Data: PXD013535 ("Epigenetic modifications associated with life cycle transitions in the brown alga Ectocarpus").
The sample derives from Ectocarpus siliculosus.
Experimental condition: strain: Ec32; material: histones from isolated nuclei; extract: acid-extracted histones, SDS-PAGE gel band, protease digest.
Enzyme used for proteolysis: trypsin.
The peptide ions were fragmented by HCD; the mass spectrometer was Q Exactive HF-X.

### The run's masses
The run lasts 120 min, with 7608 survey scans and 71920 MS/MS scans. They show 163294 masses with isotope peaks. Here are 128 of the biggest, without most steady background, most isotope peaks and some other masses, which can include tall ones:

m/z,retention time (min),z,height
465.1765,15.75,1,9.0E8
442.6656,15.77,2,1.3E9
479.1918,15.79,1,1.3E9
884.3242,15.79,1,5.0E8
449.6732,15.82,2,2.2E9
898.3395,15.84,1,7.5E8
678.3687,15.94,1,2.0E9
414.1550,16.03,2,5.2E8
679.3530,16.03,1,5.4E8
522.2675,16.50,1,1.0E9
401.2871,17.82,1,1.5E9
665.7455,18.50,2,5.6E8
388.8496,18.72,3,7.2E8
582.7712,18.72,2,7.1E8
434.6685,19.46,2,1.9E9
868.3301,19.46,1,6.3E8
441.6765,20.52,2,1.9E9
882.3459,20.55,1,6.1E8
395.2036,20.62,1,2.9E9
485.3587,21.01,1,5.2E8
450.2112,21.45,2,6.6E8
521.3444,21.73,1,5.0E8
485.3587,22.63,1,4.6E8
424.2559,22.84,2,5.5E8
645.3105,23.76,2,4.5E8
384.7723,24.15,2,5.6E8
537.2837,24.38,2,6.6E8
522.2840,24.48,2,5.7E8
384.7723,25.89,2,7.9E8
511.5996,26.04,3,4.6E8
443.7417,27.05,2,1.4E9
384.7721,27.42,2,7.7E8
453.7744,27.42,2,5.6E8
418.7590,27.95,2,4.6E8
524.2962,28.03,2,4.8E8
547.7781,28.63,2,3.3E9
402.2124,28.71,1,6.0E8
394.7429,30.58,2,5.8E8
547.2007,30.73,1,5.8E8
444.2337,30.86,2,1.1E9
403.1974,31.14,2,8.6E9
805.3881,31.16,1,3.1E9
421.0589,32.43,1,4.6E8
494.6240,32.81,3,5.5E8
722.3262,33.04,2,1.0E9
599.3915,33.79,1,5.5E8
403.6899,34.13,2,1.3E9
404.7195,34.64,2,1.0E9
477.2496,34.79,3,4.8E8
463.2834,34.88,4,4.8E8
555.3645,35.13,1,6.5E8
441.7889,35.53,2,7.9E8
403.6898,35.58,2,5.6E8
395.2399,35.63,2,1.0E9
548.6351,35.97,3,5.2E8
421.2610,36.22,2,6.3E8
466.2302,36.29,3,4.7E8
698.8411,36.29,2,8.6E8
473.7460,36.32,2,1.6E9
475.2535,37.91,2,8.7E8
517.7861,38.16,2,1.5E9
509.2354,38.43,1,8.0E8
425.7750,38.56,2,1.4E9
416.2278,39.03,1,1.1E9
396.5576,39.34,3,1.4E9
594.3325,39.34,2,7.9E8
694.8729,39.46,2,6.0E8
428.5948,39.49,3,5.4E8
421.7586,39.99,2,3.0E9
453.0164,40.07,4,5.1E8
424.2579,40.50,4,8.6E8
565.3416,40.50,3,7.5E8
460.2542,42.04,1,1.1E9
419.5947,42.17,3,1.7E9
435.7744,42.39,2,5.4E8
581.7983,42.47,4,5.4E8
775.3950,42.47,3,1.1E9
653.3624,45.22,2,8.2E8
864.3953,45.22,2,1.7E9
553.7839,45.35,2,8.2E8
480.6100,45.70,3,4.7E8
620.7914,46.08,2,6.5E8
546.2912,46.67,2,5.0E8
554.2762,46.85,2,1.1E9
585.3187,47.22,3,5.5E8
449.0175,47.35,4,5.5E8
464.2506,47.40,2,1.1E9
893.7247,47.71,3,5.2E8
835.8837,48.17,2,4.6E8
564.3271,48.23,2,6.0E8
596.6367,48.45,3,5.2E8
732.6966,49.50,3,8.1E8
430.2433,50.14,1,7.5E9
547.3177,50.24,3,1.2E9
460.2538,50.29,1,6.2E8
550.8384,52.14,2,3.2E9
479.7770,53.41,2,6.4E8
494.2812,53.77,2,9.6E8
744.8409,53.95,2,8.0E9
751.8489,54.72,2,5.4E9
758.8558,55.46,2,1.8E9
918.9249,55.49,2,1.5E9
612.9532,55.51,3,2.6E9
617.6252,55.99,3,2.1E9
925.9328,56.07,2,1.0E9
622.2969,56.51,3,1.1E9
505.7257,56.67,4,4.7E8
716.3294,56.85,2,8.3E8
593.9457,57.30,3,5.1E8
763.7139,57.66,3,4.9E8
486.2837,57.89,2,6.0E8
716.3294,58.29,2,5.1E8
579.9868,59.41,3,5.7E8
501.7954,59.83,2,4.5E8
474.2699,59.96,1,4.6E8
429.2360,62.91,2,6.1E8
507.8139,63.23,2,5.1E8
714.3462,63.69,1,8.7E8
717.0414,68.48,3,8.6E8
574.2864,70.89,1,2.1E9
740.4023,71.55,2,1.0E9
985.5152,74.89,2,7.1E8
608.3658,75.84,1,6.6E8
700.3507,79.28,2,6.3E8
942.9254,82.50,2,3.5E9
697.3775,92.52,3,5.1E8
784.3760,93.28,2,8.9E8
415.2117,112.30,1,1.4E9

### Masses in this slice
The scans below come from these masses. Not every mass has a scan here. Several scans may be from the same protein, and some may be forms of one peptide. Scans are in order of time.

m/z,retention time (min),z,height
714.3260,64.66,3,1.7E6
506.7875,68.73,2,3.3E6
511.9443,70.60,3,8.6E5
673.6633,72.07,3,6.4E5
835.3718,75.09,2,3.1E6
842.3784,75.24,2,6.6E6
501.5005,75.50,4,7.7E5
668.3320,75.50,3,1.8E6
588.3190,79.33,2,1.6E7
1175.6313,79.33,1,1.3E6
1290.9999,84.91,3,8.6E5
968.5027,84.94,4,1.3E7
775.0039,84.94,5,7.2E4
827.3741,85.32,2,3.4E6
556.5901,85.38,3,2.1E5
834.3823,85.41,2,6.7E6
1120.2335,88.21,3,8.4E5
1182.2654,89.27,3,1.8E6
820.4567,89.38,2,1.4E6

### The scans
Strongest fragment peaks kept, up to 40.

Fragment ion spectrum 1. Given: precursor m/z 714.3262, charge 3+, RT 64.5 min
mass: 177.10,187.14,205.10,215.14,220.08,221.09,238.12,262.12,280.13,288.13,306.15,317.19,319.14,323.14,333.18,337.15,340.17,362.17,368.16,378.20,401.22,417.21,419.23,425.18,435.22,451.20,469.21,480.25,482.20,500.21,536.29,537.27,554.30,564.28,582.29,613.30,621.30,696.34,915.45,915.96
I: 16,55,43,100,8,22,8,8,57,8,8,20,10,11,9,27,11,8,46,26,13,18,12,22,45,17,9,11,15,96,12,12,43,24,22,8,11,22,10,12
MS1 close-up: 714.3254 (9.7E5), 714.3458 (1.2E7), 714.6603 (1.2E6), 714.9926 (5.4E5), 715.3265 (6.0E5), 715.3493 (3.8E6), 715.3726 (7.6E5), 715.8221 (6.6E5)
Proposed peptide: C[Carbamidomethyl]SGSTFLVFADYM[Oxidation]RAPM[Oxidation]R, 60% / other, 40%
Matched peaks:
220.08  a2

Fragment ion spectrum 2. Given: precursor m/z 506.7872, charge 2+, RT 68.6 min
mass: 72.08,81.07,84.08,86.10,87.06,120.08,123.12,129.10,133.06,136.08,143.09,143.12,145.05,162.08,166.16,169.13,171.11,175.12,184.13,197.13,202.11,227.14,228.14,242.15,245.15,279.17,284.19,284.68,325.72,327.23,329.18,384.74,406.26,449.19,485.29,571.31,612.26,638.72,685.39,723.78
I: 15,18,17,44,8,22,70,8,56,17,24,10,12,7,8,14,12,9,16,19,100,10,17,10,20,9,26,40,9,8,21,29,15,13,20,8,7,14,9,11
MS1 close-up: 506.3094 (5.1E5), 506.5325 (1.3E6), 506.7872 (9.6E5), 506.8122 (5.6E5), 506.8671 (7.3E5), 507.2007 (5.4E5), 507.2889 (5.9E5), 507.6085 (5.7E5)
Proposed peptide: VAALSELPVN, 98%
Matched peaks:
72.08  V immonium
86.10  L/I immonium
87.06  N immonium
133.06  y1
143.12  a2
171.11  b2
242.15  b3
329.18  y3
571.31  b6

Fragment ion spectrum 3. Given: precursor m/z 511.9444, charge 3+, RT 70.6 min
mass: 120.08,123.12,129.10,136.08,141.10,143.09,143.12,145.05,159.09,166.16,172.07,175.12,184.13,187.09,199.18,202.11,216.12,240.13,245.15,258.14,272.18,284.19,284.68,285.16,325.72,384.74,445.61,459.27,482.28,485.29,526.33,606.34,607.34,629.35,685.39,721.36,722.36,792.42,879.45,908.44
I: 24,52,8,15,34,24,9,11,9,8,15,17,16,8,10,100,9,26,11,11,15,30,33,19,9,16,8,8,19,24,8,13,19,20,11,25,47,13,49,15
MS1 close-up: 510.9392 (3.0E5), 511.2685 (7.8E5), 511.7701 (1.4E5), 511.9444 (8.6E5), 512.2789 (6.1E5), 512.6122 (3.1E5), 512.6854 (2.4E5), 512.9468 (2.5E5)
Proposed peptide: GSILNGISYFGLHR, 90%
Matched peaks:
120.08  F immonium
136.08  Y immonium
175.12  y1
240.13  b3-H2O
258.14  b3
285.16  int. LNG
482.28  y4
629.35  y5
792.42  y6
879.45  y7

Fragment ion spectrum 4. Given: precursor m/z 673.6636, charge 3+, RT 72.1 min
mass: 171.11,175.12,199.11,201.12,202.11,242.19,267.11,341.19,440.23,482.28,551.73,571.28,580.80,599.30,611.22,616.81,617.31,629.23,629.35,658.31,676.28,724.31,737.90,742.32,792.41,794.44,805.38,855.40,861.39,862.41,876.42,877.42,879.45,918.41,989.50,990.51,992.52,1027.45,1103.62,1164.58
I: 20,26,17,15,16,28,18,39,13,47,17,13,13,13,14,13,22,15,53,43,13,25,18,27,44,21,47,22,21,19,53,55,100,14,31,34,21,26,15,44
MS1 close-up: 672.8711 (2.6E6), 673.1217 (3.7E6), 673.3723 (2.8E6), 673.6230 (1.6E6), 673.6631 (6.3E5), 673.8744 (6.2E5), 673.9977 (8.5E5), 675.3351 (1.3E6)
Compared with scan 3, this peptide measures about 485.16 Da heavier. Shared peaks include scan 3's y1, y4, y5, y6 and y7.
Proposed peptide: EHAM[Oxidation]GSILN[Deamidated]GISYFGLHR, 90%
Matched peaks:
171.11  int. GI
175.12  y1
201.12  int. SI
267.11  b2
440.23  y7²⁺
482.28  y4
611.22  b6-H2O
629.23  b6
629.35  y5
724.31  b7-H2O
742.32  b7
792.41  y6
855.40  b8
862.41  y7-NH3
879.45  y7
1027.45  b10
1164.58  y10

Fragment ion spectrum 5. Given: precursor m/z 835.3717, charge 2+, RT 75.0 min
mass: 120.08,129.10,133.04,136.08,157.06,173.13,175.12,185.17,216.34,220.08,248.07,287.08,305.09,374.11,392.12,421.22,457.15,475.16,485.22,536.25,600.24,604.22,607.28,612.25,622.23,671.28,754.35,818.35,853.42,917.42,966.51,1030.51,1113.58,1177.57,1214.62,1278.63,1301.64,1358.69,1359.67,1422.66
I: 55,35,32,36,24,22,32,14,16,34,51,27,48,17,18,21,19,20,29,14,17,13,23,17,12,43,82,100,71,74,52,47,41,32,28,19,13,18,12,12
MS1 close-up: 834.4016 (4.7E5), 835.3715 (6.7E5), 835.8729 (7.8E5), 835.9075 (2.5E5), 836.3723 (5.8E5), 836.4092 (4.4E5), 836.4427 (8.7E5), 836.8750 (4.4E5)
Proposed peptide: C[Carbamidomethyl]SGSTFLVFADYM[Oxidation]R, 99%
Matched peaks:
120.08  F immonium
133.04  a1
136.08  Y immonium
175.12  y1
220.08  a2
248.07  b2
287.08  b3-H2O
305.09  b3
374.11  b4-H2O
392.12  b4
421.22  y3-CH4SO
475.16  b5-H2O
485.22  y3
536.25  y4-CH4SO
600.24  y4
607.28  y5-CH4SO
622.23  b6-H2O
671.28  y5
754.35  y6-CH4SO
818.35  y6
853.42  y7-CH4SO
917.42  y7
966.51  y8-CH4SO
1030.51  y8
1113.58  y9-CH4SO
1177.57  y9
1214.62  y10-CH4SO
1278.63  y10
1422.66  y12

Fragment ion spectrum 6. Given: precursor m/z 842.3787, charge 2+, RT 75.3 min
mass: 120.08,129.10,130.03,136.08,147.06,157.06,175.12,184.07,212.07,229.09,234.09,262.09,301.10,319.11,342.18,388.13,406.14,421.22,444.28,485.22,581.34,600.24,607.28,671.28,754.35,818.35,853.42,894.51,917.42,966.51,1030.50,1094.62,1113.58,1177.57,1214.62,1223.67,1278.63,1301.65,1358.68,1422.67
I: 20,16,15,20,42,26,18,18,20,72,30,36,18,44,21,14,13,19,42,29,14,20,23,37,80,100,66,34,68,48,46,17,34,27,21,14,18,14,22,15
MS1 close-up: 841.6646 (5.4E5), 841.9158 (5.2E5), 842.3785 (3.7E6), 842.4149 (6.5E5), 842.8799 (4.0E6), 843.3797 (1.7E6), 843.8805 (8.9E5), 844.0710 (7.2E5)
Compared with scan 5, the neutral mass is about 14.01 Da heavier. Shared peaks include scan 5's y4, y5, y6, y7, y8, y9, y10 and y12. Moved by the same mass: that scan's b2 to 262.09, b3 to 319.11, b4 to 406.14.
Proposed peptide: C[Propionamide]SGSTFLVFADYM[Oxidation]R, 75% / other, 25%
Matched peaks:
120.08  F immonium
136.08  Y immonium
147.06  a1
175.12  y1
234.09  a2
262.09  b2
301.10  b3-H2O
319.11  b3
388.13  b4-H2O
406.14  b4
421.22  y3-CH4SO
485.22  y3
600.24  y4
607.28  y5-CH4SO
671.28  y5
754.35  y6-CH4SO
818.35  y6
853.42  y7-CH4SO
917.42  y7
966.51  y8-CH4SO
1030.50  y8
1113.58  y9-CH4SO
1177.57  y9
1214.62  y10-CH4SO
1278.63  y10
1301.65  y11-CH4SO
1358.68  y12-CH4SO
1422.67  y12

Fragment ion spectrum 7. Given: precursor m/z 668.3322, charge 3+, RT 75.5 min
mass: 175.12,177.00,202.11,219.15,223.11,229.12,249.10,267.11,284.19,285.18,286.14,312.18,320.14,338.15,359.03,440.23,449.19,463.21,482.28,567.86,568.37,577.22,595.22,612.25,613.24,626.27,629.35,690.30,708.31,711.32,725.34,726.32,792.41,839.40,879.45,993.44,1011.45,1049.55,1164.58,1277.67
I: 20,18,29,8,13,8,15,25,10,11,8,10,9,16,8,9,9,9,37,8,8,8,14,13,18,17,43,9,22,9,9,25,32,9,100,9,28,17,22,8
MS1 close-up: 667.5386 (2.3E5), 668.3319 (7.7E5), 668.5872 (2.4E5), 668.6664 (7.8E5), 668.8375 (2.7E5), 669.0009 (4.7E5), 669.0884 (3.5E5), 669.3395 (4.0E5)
Compared with scan 4, this peptide measures about 15.99 Da lighter. Recurring here: that scan's b2, y1, y4, y5, y6, y7, y7²⁺ and y10. Shifted by that mass: scan 4's b6 to 613.24, b7 to 726.32, b8 to 839.40, b10 to 1011.45.
Proposed peptide: EHAMGSILN[Deamidated]GISYFGLHR, 99%
Matched peaks:
175.12  y1
229.12  int. LN[Deamidated]
249.10  b2-H2O
267.11  b2
286.14  int. LN[Deamidated]G
312.18  y2
320.14  b3-H2O
338.15  b3
440.23  y7²⁺
482.28  y4
595.22  b6-H2O
613.24  b6
629.35  y5
708.31  b7-H2O
726.32  b7
792.41  y6
839.40  b8
879.45  y7
993.44  b10-H2O
1011.45  b10
1049.55  y9
1164.58  y10
1277.67  y11

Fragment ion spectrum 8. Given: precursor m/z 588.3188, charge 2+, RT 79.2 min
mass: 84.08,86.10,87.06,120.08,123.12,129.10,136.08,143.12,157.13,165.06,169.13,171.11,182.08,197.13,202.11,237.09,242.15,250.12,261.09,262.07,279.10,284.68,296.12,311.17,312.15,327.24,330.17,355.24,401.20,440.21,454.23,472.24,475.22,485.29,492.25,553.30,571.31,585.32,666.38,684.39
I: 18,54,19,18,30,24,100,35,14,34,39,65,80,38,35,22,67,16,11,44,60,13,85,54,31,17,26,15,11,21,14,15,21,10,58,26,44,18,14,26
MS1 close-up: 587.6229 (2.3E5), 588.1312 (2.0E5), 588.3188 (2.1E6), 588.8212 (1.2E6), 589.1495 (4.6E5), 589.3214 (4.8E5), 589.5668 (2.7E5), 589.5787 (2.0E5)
Compared with scan 2, this peptide measures about 163.06 Da heavier. Shared peaks include scan 2's b2, b3 and b6. Shifted by that mass: scan 2's y1 to 296.12 (y2 here), y3 to 492.25 (y4 here).
Proposed peptide: VAALSELPVNY, 99%
Matched peaks:
86.10  L/I immonium
87.06  N immonium
136.08  Y immonium
143.12  a2
169.13  int. PV-CO
171.11  b2
182.08  y1
197.13  int. PV
242.15  b3
279.10  y2-NH3
296.12  y2
311.17  int. PVN
312.15  int. LSE-H2O
327.24  a4
330.17  int. LSE
355.24  b4
401.20  int. ALSE
475.22  y4-NH3
492.25  y4
553.30  b6-H2O
571.31  b6
666.38  b7-H2O
684.39  b7

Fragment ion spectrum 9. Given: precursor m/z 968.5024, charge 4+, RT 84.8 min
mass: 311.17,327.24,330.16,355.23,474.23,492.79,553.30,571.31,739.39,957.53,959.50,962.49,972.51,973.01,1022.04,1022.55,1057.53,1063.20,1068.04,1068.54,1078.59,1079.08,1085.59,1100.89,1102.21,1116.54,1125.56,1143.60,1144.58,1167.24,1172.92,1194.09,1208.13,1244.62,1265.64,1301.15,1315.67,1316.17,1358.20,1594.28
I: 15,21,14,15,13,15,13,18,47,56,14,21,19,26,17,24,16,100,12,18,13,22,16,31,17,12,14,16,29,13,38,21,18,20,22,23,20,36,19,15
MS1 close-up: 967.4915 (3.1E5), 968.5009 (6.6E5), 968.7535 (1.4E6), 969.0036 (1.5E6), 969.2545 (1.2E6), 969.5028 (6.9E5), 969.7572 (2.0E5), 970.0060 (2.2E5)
Proposed peptide: VAALSELPVNYILTHDSIGVGEDGPTHQPVETVSGLR, 90%
Matched peaks:
311.17  int. PVN
327.24  a4
330.16  int. LSE
355.23  b4
474.23  int. PVNY
553.30  b6-H2O
571.31  b6
739.39  y14²⁺
957.53  y9
1063.20  y30³⁺
1068.04  y21²⁺
1068.54  y21²⁺ iso1
1085.59  y10
1100.89  y31³⁺
1116.54  y22-H2O²⁺
1125.56  y22²⁺
1172.92  y33³⁺
1194.09  y23²⁺
1244.62  y24²⁺
1265.64  b25-H2O²⁺
1301.15  y25²⁺
1316.17  b26-H2O²⁺
1594.28  y30²⁺

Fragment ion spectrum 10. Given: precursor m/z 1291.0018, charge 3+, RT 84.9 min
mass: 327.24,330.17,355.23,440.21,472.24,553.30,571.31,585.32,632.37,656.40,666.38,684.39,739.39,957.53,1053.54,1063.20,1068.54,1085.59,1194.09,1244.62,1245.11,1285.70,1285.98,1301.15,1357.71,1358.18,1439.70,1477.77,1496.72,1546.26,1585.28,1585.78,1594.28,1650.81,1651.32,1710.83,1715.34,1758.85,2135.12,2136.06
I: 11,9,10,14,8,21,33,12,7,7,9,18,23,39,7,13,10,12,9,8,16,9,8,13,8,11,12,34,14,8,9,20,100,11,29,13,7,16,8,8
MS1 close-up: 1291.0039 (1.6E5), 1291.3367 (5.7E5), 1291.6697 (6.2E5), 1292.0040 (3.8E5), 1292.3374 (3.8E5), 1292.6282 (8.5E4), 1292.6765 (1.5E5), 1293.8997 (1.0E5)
Same neutral mass as scan 9, in a different charge state and at about the same time. Recurring here: that scan's b4, b6, y9, y10, y14²⁺, y23²⁺ and y25²⁺.
Proposed peptide: VAALSELPVNYILTHDSIGVGEDGPTHQPVETVSGLR, 90%
Matched peaks:
327.24  a4
330.17  int. LSE
355.23  b4
553.30  b6-H2O
571.31  b6
632.37  y6
656.40  a7
666.38  b7-H2O
684.39  b7
739.39  y14²⁺
957.53  y9
1085.59  y10
1194.09  y23²⁺
1301.15  y25²⁺
1477.77  y14
1585.28  y30-H2O²⁺
1585.78  y30-NH3²⁺

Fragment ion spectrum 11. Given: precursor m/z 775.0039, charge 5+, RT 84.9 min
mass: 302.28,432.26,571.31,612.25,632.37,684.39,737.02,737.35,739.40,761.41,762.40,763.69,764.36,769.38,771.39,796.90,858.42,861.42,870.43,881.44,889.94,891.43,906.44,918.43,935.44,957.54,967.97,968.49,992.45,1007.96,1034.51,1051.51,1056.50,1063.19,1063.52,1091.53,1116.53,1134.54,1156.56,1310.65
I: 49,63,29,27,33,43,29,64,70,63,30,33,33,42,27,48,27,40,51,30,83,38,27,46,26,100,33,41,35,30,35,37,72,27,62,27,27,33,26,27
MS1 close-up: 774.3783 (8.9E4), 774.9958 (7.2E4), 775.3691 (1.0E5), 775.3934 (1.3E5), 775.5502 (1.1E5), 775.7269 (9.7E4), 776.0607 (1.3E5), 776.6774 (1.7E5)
The same neutral mass as scan 10, in a different charge state and at about the same time. Shared peaks include that scan's b6, b7, y6, y9 and y14²⁺.
Proposed peptide: VAALSELPVNYILTHDSIGVGEDGPTHQPVETVSGLR, 90%
Matched peaks:
432.26  y4
571.31  b6
632.37  y6
684.39  b7
739.40  y14²⁺
761.41  y7
771.39  parent-H2O⁵⁺
796.90  y15²⁺
861.42  y16²⁺
889.94  y17²⁺
957.54  y9
967.97  y19²⁺
1063.19  y30³⁺
1063.52  y30³⁺ iso1
1116.53  y22-H2O²⁺

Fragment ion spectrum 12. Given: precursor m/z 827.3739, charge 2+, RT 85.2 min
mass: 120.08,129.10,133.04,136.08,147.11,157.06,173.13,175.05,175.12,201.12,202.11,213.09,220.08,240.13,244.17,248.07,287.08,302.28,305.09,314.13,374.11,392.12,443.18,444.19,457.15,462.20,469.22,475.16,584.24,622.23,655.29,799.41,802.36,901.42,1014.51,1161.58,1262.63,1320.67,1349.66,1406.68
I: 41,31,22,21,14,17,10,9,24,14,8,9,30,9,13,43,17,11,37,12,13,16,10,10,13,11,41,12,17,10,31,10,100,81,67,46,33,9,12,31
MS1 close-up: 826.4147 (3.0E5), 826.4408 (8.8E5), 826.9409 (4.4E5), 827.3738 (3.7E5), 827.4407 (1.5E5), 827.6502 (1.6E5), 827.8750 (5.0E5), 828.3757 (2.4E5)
Against scan 5, the neutral mass is about 16.00 Da lighter. Shared peaks include that scan's b2, b3, b4 and y1. Moved by the same mass: scan 5's y3 to 469.22, y4 to 584.24, y5 to 655.29, y6 to 802.36, y7 to 901.42.
Proposed peptide: C[Carbamidomethyl]SGSTFLVFADYMR, 99%
Matched peaks:
120.08  F immonium
133.04  a1
136.08  Y immonium
175.12  y1
220.08  a2
248.07  b2
287.08  b3-H2O
305.09  b3
374.11  b4-H2O
392.12  b4
469.22  y3
475.16  b5-H2O
584.24  y4
622.23  b6-H2O
655.29  y5
802.36  y6
901.42  y7
1014.51  y8
1161.58  y9
1262.63  y10
1349.66  y11
1406.68  y12

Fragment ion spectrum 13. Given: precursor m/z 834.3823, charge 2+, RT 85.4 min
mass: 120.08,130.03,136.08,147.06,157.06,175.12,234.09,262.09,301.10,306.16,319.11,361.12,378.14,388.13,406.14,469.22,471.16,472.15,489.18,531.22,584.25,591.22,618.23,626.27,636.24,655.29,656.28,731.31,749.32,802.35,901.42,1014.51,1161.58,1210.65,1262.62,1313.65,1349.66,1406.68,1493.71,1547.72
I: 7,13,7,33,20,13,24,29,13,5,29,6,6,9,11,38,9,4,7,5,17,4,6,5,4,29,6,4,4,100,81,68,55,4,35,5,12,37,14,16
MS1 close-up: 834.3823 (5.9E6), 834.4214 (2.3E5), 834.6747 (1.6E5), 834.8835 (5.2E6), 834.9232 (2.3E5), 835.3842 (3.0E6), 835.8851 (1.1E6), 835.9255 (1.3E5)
Compared with scan 12, this peptide measures about 14.02 Da heavier. The peaks in common include scan 12's y5, y6, y7, y8, y9, y10, y11 and y12. Shifted by that mass: that scan's b2 to 262.09, b3 to 319.11, b4 to 406.14.
Proposed peptide: C[Propionamide]SGSTFLVFADYMR, 90%
Matched peaks:
120.08  F immonium
136.08  Y immonium
147.06  a1
175.12  y1
234.09  a2
262.09  b2
301.10  b3-H2O
306.16  y2
319.11  b3
378.14  a4
388.13  b4-H2O
406.14  b4
469.22  y3
489.18  b5-H2O
584.25  y4
636.24  b6-H2O
655.29  y5
749.32  b7-H2O
802.35  y6
901.42  y7
1014.51  y8
1161.58  y9
1262.62  y10
1349.66  y11
1406.68  y12
1493.71  y13

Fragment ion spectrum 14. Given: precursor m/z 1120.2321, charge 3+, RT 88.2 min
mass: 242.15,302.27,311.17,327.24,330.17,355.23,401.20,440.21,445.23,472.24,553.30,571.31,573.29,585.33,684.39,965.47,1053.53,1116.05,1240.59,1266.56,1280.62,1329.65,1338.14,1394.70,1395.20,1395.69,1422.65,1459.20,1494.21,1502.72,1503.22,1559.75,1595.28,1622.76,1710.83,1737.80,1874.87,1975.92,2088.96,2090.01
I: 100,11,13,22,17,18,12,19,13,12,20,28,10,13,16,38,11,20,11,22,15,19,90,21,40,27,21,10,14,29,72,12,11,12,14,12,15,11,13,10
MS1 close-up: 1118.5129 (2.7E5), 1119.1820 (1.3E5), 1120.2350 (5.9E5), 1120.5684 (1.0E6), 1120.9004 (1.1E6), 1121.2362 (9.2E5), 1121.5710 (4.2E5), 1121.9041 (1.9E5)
Relative to scan 9, this peptide measures about 512.31 Da lighter. Recurring here: that scan's b4 and b6. Shifted by that mass, divided by the ion's charge: scan 9's y9 to 445.23 (y4 here), y10 to 573.29 (y5 here), y30²⁺ to 1338.14 (y25²⁺ here).
Proposed peptide: VAALSELPVNYILTHDSIGVGEDGPTHQPVET, 90%
Matched peaks:
242.15  b3
311.17  int. PVN
327.24  a4
330.17  y3-H2O
355.23  b4
401.20  int. ALSE
445.23  y4
553.30  b6-H2O
571.31  b6
573.29  y5
684.39  b7
965.47  y9
1266.56  y12
1280.62  y24-H2O²⁺
1329.65  y25-NH3²⁺
1338.14  y25²⁺
1394.70  y26²⁺
1395.20  y26²⁺ iso1
1422.65  y14
1459.20  y27²⁺
1494.21  y28-NH3²⁺
1502.72  y28²⁺
1503.22  y28²⁺ iso1
1622.76  y16
1737.80  y17
1874.87  y18
1975.92  y19
2088.96  y20

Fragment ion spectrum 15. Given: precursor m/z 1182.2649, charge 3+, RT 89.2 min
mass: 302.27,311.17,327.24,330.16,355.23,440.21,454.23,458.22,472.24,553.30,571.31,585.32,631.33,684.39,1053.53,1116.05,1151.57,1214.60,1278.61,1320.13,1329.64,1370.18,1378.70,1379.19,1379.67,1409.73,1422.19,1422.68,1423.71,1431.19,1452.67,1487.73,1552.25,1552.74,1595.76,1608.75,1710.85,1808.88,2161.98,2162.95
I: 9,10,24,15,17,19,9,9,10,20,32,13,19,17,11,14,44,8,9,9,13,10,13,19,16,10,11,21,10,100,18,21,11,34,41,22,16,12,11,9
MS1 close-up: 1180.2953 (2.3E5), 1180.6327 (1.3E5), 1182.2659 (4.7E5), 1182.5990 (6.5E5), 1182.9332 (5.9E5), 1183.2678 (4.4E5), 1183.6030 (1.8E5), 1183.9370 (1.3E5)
Relative to scan 14, this peptide measures about 186.10 Da heavier. Shared peaks include scan 14's b4, b6 and b7. Moved by the same mass: that scan's y4 to 631.33 (y6 here), y9 to 1151.57 (y11 here), y12 to 1452.67 (y14 here), y14 to 1608.75 (y16 here), y16 to 1808.88 (y18 here).
Proposed peptide: VAALSELPVNYILTHDSIGVGEDGPTHQPVETVS, 90%
Matched peaks:
311.17  int. PVN
327.24  a4
330.16  int. LSE
355.23  b4
440.21  y8-NH3²⁺
454.23  int. QPVE
553.30  b6-H2O
571.31  b6
631.33  y6
684.39  b7
1151.57  y11
1422.19  y27-H2O²⁺
1422.68  y27-NH3²⁺
1431.19  y27²⁺
1452.67  y14
1487.73  y28²⁺
1552.25  y29²⁺
1552.74  y29²⁺ iso1
1595.76  y30²⁺
1608.75  y16
1808.88  y18
2161.98  y21

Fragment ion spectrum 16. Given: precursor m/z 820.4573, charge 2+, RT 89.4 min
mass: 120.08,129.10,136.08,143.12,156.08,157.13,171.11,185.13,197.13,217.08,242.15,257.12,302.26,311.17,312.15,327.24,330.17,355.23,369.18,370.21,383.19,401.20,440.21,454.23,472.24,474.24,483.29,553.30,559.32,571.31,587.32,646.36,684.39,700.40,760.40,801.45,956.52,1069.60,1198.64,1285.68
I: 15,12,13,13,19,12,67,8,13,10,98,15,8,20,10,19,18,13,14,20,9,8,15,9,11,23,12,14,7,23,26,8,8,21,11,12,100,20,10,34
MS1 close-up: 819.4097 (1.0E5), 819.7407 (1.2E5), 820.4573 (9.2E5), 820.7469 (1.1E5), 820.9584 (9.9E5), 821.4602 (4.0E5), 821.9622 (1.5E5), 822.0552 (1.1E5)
Compared with scan 8, this peptide measures about 464.28 Da heavier. Shared peaks include scan 8's b2, b3, b4, b6 and b7. Shifted by that mass: that scan's y1 to 646.36 (y5 here), y2 to 760.40 (y6 here), y4 to 956.52 (y8 here).
Proposed peptide: VAALSELPVNYILTH, 99%
Matched peaks:
136.08  Y immonium
143.12  a2
156.08  y1
157.13  int. AL-CO
171.11  b2
185.13  int. AL
197.13  int. PV
217.08  int. SE
242.15  b3
257.12  y2
311.17  int. PVN
312.15  int. LSE-H2O
327.24  a4
330.17  int. LSE
355.23  b4
370.21  y3
474.24  int. PVNY
483.29  y4
553.30  b6-H2O
571.31  b6
587.32  int. PVNYI
646.36  y5
684.39  b7
700.40  int. PVNYIL
760.40  y6
956.52  y8
1069.60  y9
1198.64  y10
1285.68  y11

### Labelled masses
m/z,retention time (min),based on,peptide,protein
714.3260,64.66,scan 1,C[Carbamidomethyl]SGSTFLVFADYM[Oxidation]RAPM[Oxidation]R (uncertain),"transketolase (D7FQF5), if the peptide is right"
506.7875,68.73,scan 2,VAALSELPVN,transketolase (D7FQF5)
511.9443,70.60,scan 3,GSILNGISYFGLHR,transketolase (D7FQF5)
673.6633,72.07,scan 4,EHAM[Oxidation]GSILN[Deamidated]GISYFGLHR,transketolase (D7FQF5)
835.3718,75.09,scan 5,C[Carbamidomethyl]SGSTFLVFADYM[Oxidation]R,transketolase (D7FQF5)
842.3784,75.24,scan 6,C[Propionamide]SGSTFLVFADYM[Oxidation]R (uncertain),"transketolase (D7FQF5), if the peptide is right"
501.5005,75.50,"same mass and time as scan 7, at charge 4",EHAMGSILN[Deamidated]GISYFGLHR,transketolase (D7FQF5)
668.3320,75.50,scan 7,EHAMGSILN[Deamidated]GISYFGLHR,transketolase (D7FQF5)
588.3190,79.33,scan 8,VAALSELPVNY,transketolase (D7FQF5)
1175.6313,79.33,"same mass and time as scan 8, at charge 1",VAALSELPVNY,transketolase (D7FQF5)
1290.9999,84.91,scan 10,VAALSELPVNYILTHDSIGVGEDGPTHQPVETVSGLR,transketolase (D7FQF5)
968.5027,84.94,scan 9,VAALSELPVNYILTHDSIGVGEDGPTHQPVETVSGLR,transketolase (D7FQF5)
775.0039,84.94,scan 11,VAALSELPVNYILTHDSIGVGEDGPTHQPVETVSGLR,transketolase (D7FQF5)
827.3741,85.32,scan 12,C[Carbamidomethyl]SGSTFLVFADYMR,transketolase (D7FQF5)
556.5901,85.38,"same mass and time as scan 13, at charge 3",C[Propionamide]SGSTFLVFADYMR,transketolase (D7FQF5)
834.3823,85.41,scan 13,C[Propionamide]SGSTFLVFADYMR,transketolase (D7FQF5)
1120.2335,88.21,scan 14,VAALSELPVNYILTHDSIGVGEDGPTHQPVET,transketolase (D7FQF5)
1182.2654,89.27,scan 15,VAALSELPVNYILTHDSIGVGEDGPTHQPVETVS,transketolase (D7FQF5)
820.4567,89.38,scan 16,VAALSELPVNYILTH,transketolase (D7FQF5)

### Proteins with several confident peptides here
- Scans 2, 3, 4, 5, 7, 8, 9, 10, 11, 12, 13, 14, 15 and 16: 9 peptides of transketolase (Esi_0002_0327, D7FQF5). These scans cover residues 478-509 and 514-550 of its 729 residues. Scans 1 and 6 may belong here too.